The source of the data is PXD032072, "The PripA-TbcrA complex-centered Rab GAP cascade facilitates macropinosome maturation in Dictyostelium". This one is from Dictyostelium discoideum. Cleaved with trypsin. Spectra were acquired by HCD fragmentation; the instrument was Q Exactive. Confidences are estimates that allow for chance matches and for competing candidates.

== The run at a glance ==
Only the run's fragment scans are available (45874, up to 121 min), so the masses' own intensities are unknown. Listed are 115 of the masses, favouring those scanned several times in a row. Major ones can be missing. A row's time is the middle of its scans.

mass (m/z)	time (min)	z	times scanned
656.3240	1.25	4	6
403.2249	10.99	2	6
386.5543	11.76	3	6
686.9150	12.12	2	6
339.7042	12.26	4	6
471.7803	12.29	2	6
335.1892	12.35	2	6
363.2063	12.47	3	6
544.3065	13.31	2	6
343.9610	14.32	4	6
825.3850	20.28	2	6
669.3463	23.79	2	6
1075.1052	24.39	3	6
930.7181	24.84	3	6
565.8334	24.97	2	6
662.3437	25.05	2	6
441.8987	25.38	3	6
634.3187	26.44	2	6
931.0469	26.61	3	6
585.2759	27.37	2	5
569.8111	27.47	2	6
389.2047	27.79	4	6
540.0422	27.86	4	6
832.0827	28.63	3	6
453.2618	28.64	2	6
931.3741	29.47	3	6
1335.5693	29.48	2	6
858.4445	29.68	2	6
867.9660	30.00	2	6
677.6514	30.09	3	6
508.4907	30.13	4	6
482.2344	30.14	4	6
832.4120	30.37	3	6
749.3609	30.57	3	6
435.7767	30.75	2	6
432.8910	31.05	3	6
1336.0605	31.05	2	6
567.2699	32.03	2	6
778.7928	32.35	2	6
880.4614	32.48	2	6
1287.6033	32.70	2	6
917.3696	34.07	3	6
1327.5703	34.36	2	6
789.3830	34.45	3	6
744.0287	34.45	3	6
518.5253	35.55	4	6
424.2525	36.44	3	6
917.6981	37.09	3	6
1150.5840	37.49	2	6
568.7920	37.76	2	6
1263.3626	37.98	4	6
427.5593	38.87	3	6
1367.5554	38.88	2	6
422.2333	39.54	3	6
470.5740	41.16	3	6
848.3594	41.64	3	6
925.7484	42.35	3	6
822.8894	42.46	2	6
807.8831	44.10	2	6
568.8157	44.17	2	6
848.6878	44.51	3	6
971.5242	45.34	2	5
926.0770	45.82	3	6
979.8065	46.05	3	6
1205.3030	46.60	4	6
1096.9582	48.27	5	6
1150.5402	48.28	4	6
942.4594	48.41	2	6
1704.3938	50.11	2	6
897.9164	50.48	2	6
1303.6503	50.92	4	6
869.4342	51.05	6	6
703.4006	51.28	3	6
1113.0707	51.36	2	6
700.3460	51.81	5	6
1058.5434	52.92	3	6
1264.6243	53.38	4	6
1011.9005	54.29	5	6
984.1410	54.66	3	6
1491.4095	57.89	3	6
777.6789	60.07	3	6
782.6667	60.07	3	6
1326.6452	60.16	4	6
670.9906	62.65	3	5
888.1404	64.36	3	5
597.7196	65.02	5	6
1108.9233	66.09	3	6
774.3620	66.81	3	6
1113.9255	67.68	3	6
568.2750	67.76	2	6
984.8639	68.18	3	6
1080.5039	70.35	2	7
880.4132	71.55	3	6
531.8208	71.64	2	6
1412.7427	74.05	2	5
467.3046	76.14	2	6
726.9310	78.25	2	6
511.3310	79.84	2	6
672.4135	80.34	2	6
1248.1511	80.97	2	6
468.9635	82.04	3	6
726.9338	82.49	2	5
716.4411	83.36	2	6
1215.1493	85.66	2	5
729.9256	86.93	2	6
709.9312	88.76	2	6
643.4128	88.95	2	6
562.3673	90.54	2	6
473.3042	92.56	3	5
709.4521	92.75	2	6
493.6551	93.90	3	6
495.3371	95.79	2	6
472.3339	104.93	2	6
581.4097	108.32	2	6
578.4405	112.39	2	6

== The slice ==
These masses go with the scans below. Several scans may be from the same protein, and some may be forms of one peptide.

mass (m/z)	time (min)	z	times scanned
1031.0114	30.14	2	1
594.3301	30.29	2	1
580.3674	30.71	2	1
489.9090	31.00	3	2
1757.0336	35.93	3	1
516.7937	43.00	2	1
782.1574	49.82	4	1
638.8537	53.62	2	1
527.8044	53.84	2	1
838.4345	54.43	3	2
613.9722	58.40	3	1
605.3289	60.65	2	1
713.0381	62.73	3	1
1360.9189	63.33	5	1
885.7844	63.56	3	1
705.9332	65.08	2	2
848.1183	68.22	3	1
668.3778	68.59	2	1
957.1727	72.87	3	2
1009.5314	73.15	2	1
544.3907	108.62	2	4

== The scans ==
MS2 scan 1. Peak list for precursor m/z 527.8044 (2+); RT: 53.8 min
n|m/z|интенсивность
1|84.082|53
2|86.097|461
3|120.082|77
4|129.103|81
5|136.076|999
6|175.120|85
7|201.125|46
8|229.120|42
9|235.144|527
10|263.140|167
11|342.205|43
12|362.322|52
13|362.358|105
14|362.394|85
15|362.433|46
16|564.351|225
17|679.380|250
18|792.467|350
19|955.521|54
Sequence: VYLDLLYR, high, 99%
Peak labels: {"imm L/I": 86.10, "imm Y": 136.08, "y1+": 175.12, "int LD-CO": 201.13, "int LD": 229.12, "a2+": 235.14, "b2+": 263.14, "int LDL": 342.21, "y4+": 564.35, "y5+": 679.38, "y6+": 792.47, "y7+": 955.52}

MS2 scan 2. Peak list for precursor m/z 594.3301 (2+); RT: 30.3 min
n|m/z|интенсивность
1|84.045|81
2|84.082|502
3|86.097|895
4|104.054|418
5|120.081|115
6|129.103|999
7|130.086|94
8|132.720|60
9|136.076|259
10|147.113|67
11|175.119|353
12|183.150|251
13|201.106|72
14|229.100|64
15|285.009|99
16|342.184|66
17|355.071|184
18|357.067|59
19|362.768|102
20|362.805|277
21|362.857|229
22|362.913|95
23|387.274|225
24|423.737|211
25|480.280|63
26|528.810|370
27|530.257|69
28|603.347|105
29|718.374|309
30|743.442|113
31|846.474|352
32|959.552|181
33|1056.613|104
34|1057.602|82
Sequence: MPLKDTDLVR, high, 99%
Peak labels: {"imm K-NH3": 84.08, "imm L/I": 86.10, "imm M": 104.05, "y1+": 175.12, "a2+": 201.11, "b2+": 229.10, "b3+": 342.18, "y3+": 387.27, "y7++": 423.74, "y8++": 480.28, "y9++": 528.81, "y5+": 603.35, "y6+": 718.37, "y7+": 846.47, "y8+": 959.55, "y9+": 1056.61}

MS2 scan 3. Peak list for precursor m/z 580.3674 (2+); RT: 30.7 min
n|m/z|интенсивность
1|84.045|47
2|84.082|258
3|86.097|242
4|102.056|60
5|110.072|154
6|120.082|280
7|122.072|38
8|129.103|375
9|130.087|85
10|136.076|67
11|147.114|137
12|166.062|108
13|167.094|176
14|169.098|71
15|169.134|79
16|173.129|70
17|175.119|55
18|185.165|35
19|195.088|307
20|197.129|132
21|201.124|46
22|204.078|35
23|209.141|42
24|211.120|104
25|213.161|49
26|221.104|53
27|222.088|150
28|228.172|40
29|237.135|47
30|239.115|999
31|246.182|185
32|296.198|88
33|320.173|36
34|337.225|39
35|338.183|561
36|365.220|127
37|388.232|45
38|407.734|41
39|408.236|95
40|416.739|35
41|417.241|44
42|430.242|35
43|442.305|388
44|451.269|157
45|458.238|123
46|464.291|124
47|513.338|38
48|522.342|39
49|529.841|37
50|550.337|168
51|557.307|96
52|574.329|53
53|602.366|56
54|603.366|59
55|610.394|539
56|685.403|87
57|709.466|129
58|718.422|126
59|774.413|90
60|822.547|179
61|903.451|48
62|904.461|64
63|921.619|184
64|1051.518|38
Sequence: THVLVPAPVVK, high, 99%
Peak labels: {"imm K-NH3": 84.08, "imm L/I": 86.10, "imm H": 110.07, "y1-H2O+": 129.10, "y1-NH3+": 130.09, "y1+": 147.11, "int PA": 169.10, "int VP-CO": 169.13, "int VL-CO": 185.17, "int VP": 197.13, "int HV-CO": 209.14, "a2+": 211.12, "int VL": 213.16, "b2-H2O+": 221.10, "y2-H2O+": 228.17, "int HV": 237.14, "b2+": 239.12, "y2+": 246.18, "int PVV": 296.20, "b3-H2O+": 320.17, "b3+": 338.18, "int VPAP": 365.22, "y4+": 442.31, "b4+": 451.27, "int PAPVV": 464.29, "y5+": 513.34, "a5+": 522.34, "y10++": 529.84, "b5+": 550.34, "y6+": 610.39, "y7+": 709.47, "b7+": 718.42, "y8+": 822.55, "y9+": 921.62}
Probably mixed in: TRAEVKFEGDTLVNR, 3+, precursor 578.98. Ions: y1+ 175.12, y3+ 388.23, b4+ 458.24, b5+ 557.31, y5+ 602.37, b6+ 685.40, y7+ 774.41, y8+ 903.45

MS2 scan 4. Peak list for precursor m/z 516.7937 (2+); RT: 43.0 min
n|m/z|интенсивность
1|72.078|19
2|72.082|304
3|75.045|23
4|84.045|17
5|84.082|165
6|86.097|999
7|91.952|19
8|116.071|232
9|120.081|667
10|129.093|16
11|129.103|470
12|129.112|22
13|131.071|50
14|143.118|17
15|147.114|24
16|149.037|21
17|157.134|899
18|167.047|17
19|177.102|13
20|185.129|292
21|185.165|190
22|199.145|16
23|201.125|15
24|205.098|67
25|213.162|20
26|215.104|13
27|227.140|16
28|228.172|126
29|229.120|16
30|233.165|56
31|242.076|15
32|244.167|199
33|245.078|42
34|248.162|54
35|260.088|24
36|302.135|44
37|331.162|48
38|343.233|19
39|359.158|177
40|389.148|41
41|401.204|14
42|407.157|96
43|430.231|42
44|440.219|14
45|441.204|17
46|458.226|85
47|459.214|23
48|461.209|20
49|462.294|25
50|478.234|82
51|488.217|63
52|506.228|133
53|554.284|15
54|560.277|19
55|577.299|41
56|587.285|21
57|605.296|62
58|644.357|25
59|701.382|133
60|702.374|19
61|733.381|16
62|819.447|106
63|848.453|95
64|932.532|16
Sequence: ALFGSDVVKP, medium, 80%
Peak labels: {"imm V": 72.08, "imm K-NH3": 84.08, "imm L/I": 86.10, "y1+": 116.07, "imm F": 120.08, "a2+": 157.13, "int FG-CO": 177.10, "b2+": 185.13, "int VV": 199.15, "int FG": 205.10, "int DV": 215.10, "y2-NH3+": 227.14, "int VK": 228.17, "int GSD-H2O": 242.08, "y2+": 244.17, "int GSD": 260.09, "int SDV": 302.14, "y3+": 343.23, "int GSDV": 359.16, "int SDVV": 401.20, "int FGSD": 407.16, "y6+": 644.36, "y7+": 701.38, "y8+": 848.45}

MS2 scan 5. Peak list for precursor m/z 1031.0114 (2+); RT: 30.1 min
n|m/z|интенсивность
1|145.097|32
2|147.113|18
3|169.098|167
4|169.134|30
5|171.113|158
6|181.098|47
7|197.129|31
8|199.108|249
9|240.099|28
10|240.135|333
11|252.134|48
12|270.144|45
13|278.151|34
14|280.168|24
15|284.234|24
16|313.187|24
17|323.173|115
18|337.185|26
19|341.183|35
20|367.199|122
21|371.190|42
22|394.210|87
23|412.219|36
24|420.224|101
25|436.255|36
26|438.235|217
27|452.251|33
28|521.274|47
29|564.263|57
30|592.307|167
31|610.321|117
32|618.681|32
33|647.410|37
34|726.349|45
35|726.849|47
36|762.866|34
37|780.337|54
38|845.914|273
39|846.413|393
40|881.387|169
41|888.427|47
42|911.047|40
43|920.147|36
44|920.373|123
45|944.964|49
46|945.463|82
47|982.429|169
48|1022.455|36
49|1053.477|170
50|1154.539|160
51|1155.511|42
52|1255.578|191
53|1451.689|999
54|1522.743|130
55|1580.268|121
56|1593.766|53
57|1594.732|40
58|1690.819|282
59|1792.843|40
Sequence: TAPTPAAPVTTATTTDSSNEK, high, 99%
Peak labels: {"a2+": 145.10, "y1+": 147.11, "int AP": 169.10, "int PV-CO": 169.13, "int PT-CO": 171.11, "int PT-H2O": 181.10, "int PV": 197.13, "int PT": 199.11, "int PAA": 240.14, "b3-H2O+": 252.13, "b3+": 270.14, "int PAAP": 337.19, "int TPAA": 341.18, "int APTP": 367.20, "b4+": 371.19, "int PAAPV": 436.26, "int PTPAA": 438.24, "b6-H2O+": 521.27, "y5+": 564.26, "b7-H2O+": 592.31, "b7+": 610.32, "y14++": 726.35, "y14++ isotope": 726.85, "y7+": 780.34, "y17++": 845.91, "y17++ isotope": 846.41, "y8+": 881.39, "y19++": 944.96, "y19++ isotope": 945.46, "y9+": 982.43, "y10+": 1053.48, "y12+": 1255.58, "y14+": 1451.69, "y15+": 1522.74, "y16+": 1593.77, "y17+": 1690.82}

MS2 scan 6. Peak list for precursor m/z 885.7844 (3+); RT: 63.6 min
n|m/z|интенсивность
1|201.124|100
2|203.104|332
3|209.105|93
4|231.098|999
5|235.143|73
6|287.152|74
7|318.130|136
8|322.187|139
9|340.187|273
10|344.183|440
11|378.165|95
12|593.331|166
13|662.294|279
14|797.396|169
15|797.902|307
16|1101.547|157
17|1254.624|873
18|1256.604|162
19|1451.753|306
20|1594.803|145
Sequence: TEILYVDLDPLEPSPDHQPYSVK, low, 60%
Peak labels: {"a2+": 203.10, "b2+": 231.10, "int PLE": 340.19, "b3+": 344.18, "int YVD": 378.17, "y5+": 593.33, "int PSPDHQ": 662.29, "y14++": 797.40, "y14++ isotope": 797.90, "y11+": 1254.62}

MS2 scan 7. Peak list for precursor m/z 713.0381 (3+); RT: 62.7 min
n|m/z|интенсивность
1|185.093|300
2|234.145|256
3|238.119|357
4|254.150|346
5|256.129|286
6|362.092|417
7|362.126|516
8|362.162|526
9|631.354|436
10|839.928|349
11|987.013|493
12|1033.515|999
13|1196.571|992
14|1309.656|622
Sequence: IGTTSPASILYDATDHFISK, fairly high, 90%
Peak labels: {"int SP": 185.09, "y2+": 234.15, "b3-H2O+": 254.15, "y5+": 631.35, "b19-H2O++": 987.01, "y9+": 1033.52, "y10+": 1196.57, "y11+": 1309.66}

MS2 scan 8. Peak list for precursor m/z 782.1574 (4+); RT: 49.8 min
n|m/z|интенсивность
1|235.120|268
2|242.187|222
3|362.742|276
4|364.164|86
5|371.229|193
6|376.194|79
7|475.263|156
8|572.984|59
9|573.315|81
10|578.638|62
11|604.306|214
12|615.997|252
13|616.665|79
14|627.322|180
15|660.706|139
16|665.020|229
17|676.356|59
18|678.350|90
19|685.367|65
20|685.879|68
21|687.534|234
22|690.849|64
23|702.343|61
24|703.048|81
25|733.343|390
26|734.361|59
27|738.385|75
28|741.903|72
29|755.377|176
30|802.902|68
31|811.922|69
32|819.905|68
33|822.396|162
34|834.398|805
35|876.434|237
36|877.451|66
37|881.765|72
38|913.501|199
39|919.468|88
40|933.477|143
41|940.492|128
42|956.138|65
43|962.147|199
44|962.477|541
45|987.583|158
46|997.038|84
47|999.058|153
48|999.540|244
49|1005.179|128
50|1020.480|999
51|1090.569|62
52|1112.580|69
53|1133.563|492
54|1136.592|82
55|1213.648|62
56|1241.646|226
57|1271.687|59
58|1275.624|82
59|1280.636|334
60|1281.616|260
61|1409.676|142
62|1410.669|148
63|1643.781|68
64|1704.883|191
Sequence: IKELESSRPVETLPHEFLWTEEVNSR, medium, 75%
Peak labels: {"int PH": 235.12, "b2+": 242.19, "int PHE": 364.16, "b3+": 371.23, "y3+": 376.19, "y4+": 475.26, "b15+++": 572.98, "b15+++ isotope": 573.32, "y5+": 604.31, "b16+++": 616.00, "b17+++": 665.02, "b12++": 685.37, "y6+": 733.34, "y13++": 822.40, "y7+": 834.40, "y24+++": 962.15, "y24+++ isotope": 962.48, "b17++": 997.04, "y8+": 1020.48, "y9+": 1133.56, "y10+": 1280.64, "y11+": 1409.68, "y11+ isotope": 1410.67, "y13+": 1643.78}

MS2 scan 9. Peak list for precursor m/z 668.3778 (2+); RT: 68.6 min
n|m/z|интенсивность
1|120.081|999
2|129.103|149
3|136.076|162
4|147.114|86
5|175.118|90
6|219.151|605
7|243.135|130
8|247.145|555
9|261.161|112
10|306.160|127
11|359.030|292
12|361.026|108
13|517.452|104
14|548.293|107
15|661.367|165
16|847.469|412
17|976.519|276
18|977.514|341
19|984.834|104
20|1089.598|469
Sequence: VFLESVLLEMR, high, 99%
Peak labels: {"imm F": 120.08, "y1+": 175.12, "a2+": 219.15, "int LE": 243.14, "b2+": 247.15, "int FL": 261.16, "y2+": 306.16, "y4+": 548.29, "y5+": 661.37, "y7+": 847.47, "y8+": 976.52, "y8+ isotope": 977.51, "y9+": 1089.60}

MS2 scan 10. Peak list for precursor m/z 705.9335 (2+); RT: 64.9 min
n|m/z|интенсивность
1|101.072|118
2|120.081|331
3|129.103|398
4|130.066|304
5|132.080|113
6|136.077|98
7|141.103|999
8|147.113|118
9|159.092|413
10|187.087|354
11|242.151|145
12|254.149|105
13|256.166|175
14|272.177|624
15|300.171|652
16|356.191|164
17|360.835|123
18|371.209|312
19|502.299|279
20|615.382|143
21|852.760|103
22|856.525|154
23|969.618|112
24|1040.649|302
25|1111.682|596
Sequence: LWAALIQLNQLK, high, 99%
Peak labels: {"imm Q": 101.07, "y1-H2O+": 129.10, "y1+": 147.11, "imm W": 159.09, "int IQ": 242.15, "int AAL": 256.17, "a2+": 272.18, "b2+": 300.17, "int QLN": 356.19, "b3+": 371.21, "y4+": 502.30, "y5+": 615.38, "y7+": 856.53, "y8+": 969.62, "y9+": 1040.65, "y10+": 1111.68}

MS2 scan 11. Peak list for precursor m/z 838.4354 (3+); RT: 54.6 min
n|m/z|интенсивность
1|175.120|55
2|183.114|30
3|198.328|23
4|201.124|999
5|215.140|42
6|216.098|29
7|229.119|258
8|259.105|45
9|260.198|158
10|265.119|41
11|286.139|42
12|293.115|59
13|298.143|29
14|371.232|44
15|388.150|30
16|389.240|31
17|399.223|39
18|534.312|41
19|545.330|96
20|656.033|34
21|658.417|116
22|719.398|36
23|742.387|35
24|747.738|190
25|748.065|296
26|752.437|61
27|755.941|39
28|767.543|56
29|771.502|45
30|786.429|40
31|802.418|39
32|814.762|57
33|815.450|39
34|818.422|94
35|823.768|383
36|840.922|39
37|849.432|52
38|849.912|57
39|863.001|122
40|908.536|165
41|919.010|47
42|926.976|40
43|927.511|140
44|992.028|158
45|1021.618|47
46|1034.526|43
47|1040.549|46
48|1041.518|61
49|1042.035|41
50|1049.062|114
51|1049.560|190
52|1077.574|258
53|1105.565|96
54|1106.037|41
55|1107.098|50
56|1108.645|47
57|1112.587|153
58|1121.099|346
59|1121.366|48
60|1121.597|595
Sequence: unassigned

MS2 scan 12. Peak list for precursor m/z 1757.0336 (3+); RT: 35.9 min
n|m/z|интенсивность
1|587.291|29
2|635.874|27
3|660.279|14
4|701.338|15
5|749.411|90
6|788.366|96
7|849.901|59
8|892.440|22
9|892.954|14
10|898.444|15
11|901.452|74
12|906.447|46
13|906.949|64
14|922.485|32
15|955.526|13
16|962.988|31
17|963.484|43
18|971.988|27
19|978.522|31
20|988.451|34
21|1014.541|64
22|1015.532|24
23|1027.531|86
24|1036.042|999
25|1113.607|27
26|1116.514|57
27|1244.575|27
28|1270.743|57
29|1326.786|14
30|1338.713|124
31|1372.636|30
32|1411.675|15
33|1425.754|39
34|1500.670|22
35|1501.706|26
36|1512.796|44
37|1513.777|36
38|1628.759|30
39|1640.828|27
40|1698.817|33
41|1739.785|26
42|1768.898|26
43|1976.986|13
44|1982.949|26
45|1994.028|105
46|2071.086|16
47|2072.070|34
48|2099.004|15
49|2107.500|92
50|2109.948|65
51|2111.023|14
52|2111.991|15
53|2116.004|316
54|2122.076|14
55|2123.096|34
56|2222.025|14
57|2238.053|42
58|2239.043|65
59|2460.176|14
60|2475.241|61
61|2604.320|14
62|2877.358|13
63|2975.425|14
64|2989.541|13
Sequence: none found

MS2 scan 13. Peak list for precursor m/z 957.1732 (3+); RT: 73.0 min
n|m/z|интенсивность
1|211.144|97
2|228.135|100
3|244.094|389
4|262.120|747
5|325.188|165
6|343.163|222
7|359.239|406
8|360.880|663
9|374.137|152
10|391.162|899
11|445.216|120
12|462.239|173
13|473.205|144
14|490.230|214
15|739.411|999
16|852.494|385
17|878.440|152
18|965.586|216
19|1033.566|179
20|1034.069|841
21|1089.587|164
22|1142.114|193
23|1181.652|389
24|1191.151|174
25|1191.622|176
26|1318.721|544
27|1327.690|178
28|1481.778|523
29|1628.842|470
Sequence: FNEVVSQPINLFYHTDLLPAPDIAR, high, 99%
Peak labels: {"int PI": 211.14, "int IN": 228.14, "int NE": 244.09, "b2+": 262.12, "int PIN": 325.19, "int NEV": 343.16, "y3+": 359.24, "b3-NH3+": 374.14, "b3+": 391.16, "a4+": 462.24, "b4-NH3+": 473.21, "b4+": 490.23, "y7+": 739.41, "y8+": 852.49, "y9+": 965.59, "y18++": 1033.57, "y11+": 1181.65, "y12+": 1318.72, "y13+": 1481.78, "y14+": 1628.84}

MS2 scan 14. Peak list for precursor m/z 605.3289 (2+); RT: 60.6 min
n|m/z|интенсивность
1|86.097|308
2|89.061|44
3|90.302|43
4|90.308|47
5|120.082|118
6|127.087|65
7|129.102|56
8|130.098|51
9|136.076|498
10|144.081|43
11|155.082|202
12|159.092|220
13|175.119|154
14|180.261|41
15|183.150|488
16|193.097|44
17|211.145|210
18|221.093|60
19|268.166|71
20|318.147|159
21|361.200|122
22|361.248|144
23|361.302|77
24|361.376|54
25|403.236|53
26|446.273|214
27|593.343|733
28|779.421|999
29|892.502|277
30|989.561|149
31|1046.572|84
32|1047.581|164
Sequence: YGPLWFSALR, high, 99%
Peak labels: {"imm L/I": 86.10, "imm F": 120.08, "int GP-CO": 127.09, "imm Y": 136.08, "int GP": 155.08, "imm W": 159.09, "y1+": 175.12, "int PL-CO": 183.15, "a2+": 193.10, "int PL": 211.15, "b2+": 221.09, "int GPL": 268.17, "b3+": 318.15, "y4+": 446.27, "y5+": 593.34, "y6+": 779.42, "y7+": 892.50, "y8+": 989.56, "y9+": 1046.57}

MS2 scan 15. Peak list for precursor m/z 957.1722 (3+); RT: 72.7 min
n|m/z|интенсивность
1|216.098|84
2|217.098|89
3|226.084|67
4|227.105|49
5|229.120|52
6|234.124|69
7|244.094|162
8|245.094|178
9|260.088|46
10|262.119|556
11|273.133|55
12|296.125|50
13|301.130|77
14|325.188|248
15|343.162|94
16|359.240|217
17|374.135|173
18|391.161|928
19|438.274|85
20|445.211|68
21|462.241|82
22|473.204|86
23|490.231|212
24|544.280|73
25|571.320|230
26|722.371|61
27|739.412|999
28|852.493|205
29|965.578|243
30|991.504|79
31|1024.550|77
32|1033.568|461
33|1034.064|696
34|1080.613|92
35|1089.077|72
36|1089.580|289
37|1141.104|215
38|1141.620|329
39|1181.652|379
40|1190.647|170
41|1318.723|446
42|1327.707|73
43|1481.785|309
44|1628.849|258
The same precursor as scan 13 and at about the same time. Recurring here: that scan's y7+, y8+, y9+, y11+, y12+, y13+, y14+ and y18++.
Sequence: FNEVVSQPINLFYHTDLLPAPDIAR, high, 99%
Peak labels: {"int SQ": 216.10, "int NE-H2O": 226.08, "y4-NH3++": 229.12, "a2+": 234.12, "int NE": 244.09, "b2-NH3+": 245.09, "b2+": 262.12, "int YH": 301.13, "int PIN": 325.19, "int NEV": 343.16, "y3+": 359.24, "b3-NH3+": 374.14, "b3+": 391.16, "int PINL": 438.27, "b4-NH3+": 473.20, "b4+": 490.23, "y5+": 571.32, "y7+": 739.41, "y8+": 852.49, "y9+": 965.58, "y18-H2O++": 1024.55, "y18++": 1033.57, "y18++ isotope": 1034.06, "y10+": 1080.61, "y19-NH3++": 1089.08, "y20++": 1141.10, "y11+": 1181.65, "y21++": 1190.65, "y12+": 1318.72, "y13+": 1481.79, "y14+": 1628.85}

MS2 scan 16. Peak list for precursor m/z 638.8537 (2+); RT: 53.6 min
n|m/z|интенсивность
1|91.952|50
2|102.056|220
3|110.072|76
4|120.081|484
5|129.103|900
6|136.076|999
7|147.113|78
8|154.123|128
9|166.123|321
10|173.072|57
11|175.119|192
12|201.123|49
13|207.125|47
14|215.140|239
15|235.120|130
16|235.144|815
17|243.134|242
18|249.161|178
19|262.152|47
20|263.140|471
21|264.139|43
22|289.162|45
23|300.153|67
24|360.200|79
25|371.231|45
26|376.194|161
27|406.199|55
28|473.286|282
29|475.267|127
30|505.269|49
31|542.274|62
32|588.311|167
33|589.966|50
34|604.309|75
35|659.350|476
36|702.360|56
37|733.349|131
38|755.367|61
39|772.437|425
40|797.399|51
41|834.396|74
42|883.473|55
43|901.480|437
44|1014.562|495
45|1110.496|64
Sequence: VYLELADLANR, high, 99%
Peak labels: {"imm E": 102.06, "imm Y": 136.08, "y1+": 175.12, "int LE-CO": 215.14, "a2+": 235.14, "int LE": 243.13, "b2+": 263.14, "y2+": 289.16, "y3+": 360.20, "int YLE": 406.20, "y4+": 473.29, "b4+": 505.27, "y5+": 588.31, "y6+": 659.35, "y7+": 772.44, "y8-H2O+": 883.47, "y8+": 901.48, "y9+": 1014.56}

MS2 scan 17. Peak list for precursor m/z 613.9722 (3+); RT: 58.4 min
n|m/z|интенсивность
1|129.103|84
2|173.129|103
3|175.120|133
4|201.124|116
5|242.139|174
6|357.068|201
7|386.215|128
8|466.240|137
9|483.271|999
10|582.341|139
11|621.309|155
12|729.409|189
Sequence: MPNQTSFSFAFVPPNR, fairly high, 90%
Peak labels: {"y1+": 175.12, "y4++": 242.14, "y3+": 386.22, "y4-NH3+": 466.24, "y4+": 483.27, "y5+": 582.34, "y6+": 729.41}

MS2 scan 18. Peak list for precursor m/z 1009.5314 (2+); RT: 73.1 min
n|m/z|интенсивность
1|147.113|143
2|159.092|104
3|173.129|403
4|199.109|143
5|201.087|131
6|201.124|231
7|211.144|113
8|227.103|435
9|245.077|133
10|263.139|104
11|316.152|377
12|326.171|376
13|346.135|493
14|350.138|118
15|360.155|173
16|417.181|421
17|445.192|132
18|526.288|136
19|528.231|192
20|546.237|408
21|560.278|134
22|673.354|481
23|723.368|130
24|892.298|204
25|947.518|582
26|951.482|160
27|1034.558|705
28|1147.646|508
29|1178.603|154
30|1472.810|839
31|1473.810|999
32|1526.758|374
Sequence: SIDETPEVLSPFDILQSK, fairly high, 90%
Peak labels: {"y1+": 147.11, "a2+": 173.13, "int TP": 199.11, "b2+": 201.12, "int PE": 227.10, "int DE": 245.08, "b3+": 316.15, "int PEV": 326.17, "int PFD": 360.16, "b4+": 445.19, "int PEVLS": 526.29, "b5-H2O+": 528.23, "b5+": 546.24, "y8+": 947.52, "y9+": 1034.56, "y10+": 1147.65, "y13+": 1472.81, "y13+ isotope": 1473.81}

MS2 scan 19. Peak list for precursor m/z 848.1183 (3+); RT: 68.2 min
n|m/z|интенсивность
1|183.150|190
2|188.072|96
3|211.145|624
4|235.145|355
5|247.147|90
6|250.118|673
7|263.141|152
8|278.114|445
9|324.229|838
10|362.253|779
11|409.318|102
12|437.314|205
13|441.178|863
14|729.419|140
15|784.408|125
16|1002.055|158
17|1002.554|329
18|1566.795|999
Sequence: NYYVPLLLPFYQTSNPEDIKK, fairly high, 90%
Peak labels: {"int PL-CO": 183.15, "int PL": 211.15, "int YV-CO": 235.15, "a2+": 250.12, "int YV": 263.14, "b2+": 278.11, "int PLL": 324.23, "int PLLL": 437.31, "b3+": 441.18, "y6+": 729.42, "y17++": 1002.06, "y17++ isotope": 1002.55, "y13+": 1566.80}

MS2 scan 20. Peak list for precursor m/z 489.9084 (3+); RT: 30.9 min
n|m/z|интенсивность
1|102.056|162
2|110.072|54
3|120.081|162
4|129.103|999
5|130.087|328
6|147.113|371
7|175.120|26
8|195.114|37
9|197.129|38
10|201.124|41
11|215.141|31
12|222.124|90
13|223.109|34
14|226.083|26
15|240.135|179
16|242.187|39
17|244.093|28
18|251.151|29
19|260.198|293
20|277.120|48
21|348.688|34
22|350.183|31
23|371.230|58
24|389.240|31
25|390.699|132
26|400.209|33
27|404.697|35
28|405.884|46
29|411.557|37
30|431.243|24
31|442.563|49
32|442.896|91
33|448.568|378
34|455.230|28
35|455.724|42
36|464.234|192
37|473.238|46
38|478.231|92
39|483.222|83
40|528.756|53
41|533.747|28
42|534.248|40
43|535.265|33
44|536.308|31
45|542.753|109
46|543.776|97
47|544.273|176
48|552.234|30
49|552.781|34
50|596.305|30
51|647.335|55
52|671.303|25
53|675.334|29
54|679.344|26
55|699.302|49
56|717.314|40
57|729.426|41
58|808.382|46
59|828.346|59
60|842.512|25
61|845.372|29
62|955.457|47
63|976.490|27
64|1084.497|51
Sequence: no peptide assigned

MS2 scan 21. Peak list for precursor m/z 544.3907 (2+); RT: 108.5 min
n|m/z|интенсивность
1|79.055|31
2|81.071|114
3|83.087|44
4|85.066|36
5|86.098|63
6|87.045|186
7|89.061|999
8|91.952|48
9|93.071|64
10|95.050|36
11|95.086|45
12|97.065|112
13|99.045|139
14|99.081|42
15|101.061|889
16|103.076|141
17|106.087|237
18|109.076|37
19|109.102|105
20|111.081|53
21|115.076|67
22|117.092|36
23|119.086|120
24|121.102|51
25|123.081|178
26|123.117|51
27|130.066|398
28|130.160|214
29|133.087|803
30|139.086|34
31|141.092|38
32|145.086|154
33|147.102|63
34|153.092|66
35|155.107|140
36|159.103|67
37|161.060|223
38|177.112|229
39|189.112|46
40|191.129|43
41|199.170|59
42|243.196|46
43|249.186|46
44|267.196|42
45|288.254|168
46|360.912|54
Sequence: no confident match

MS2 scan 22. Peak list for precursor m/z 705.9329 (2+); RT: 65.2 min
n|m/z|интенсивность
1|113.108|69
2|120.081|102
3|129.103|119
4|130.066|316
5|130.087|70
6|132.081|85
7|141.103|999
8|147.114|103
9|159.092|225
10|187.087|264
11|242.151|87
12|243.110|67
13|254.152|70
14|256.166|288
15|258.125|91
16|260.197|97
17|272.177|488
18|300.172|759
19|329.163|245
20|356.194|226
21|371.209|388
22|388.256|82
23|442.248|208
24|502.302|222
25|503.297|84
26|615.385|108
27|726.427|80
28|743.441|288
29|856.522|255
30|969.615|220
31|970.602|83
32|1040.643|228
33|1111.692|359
Same precursor as scan 10 and at about the same time. Recurring here: scan 10's b3+, y1+, y4+, y5+, y7+, y8+, y9+ and y10+.
Sequence: LWAALIQLNQLK, high, 99%
Peak labels: {"y1-H2O+": 129.10, "y1-NH3+": 130.09, "y1+": 147.11, "imm W": 159.09, "int IQ": 242.15, "int NQ": 243.11, "int AAL": 256.17, "int WA": 258.13, "y2+": 260.20, "a2+": 272.18, "b2+": 300.17, "int WAA": 329.16, "int QLN": 356.19, "b3+": 371.21, "y3+": 388.26, "b4+": 442.25, "y4+": 502.30, "y5+": 615.39, "y6-NH3+": 726.43, "y6+": 743.44, "y7+": 856.52, "y8+": 969.62, "y9+": 1040.64, "y10+": 1111.69}

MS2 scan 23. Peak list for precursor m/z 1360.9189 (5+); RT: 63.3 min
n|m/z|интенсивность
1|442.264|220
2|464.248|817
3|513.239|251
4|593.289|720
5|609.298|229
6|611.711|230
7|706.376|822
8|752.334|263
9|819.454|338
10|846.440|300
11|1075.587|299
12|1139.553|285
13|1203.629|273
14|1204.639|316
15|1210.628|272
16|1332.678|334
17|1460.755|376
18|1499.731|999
Sequence: unidentified

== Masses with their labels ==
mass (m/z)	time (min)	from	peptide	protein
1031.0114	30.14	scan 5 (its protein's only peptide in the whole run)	TAPTPAAPVTTATTTDSSNEK	HTH La-type RNA-binding domain-containing protein (Q54HN9) (rests on one peptide)
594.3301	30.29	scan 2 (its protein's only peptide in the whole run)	MPLKDTDLVR	DDB_G0279527 (rests on one peptide)
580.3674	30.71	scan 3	THVLVPAPVVK	Uncharacterized protein (Q54P80)
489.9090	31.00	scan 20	unknown	-
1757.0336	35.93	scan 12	unknown	-
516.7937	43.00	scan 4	ALFGSDVVKP (uncertain)	DDB_G0280363, if the peptide is right
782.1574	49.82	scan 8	IKELESSRPVETLPHEFLWTEEVNSR (uncertain)	-
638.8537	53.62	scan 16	VYLELADLANR	DDB_G0280363
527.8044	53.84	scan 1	VYLDLLYR	DDB_G0278909
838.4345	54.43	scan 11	unknown	-
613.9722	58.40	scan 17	MPNQTSFSFAFVPPNR	Uncharacterized protein (Q54P80)
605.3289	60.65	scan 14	YGPLWFSALR	DDB_G0280363
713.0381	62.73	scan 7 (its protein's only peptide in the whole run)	IGTTSPASILYDATDHFISK	vps16 (rests on one peptide)
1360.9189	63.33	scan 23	unknown	-
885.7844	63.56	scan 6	TEILYVDLDPLEPSPDHQPYSVK (uncertain)	Uncharacterized protein (Q54P80), if the peptide is right
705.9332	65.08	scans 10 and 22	LWAALIQLNQLK	DDB_G0280363
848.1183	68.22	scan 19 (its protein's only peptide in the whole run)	NYYVPLLLPFYQTSNPEDIKK	E3 ubiquitin-protein ligase (Q54JV0) (rests on one peptide)
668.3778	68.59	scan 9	VFLESVLLEMR	DDB_G0280363
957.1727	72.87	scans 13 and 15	FNEVVSQPINLFYHTDLLPAPDIAR	Uncharacterized protein (Q54P80)
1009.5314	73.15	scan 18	SIDETPEVLSPFDILQSK	DDB_G0278909
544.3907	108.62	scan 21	probably a PEG-type polymer or detergent, in a series 44.026 Da apart in neutral mass	-

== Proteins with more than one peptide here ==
- Scans 1 and 18: 2 peptides of Probable inactive serine/threonine-protein kinase DDB_G0278909 (DDB_G0278909, Q54XI9). These scans cover residues 382-399 and 470-477 of its 1936 residues.
- Scans 3, 13, 15 and 17: 3 peptides of Uncharacterized protein (DDB_G0284741, Q54P80). These scans cover residues 519-529, 601-625 and 679-694 of its 1395 residues. Scan 6 may belong here too.
- Scans 9, 10, 14, 16 and 22: 4 peptides of TPR-containing protein DDB_G0280363 (DDB_G0280363, Q54VF4). These scans cover residues 771-781, 939-948, 1086-1096 and 1120-1131 of its 1304 residues. Scan 4 may belong here too.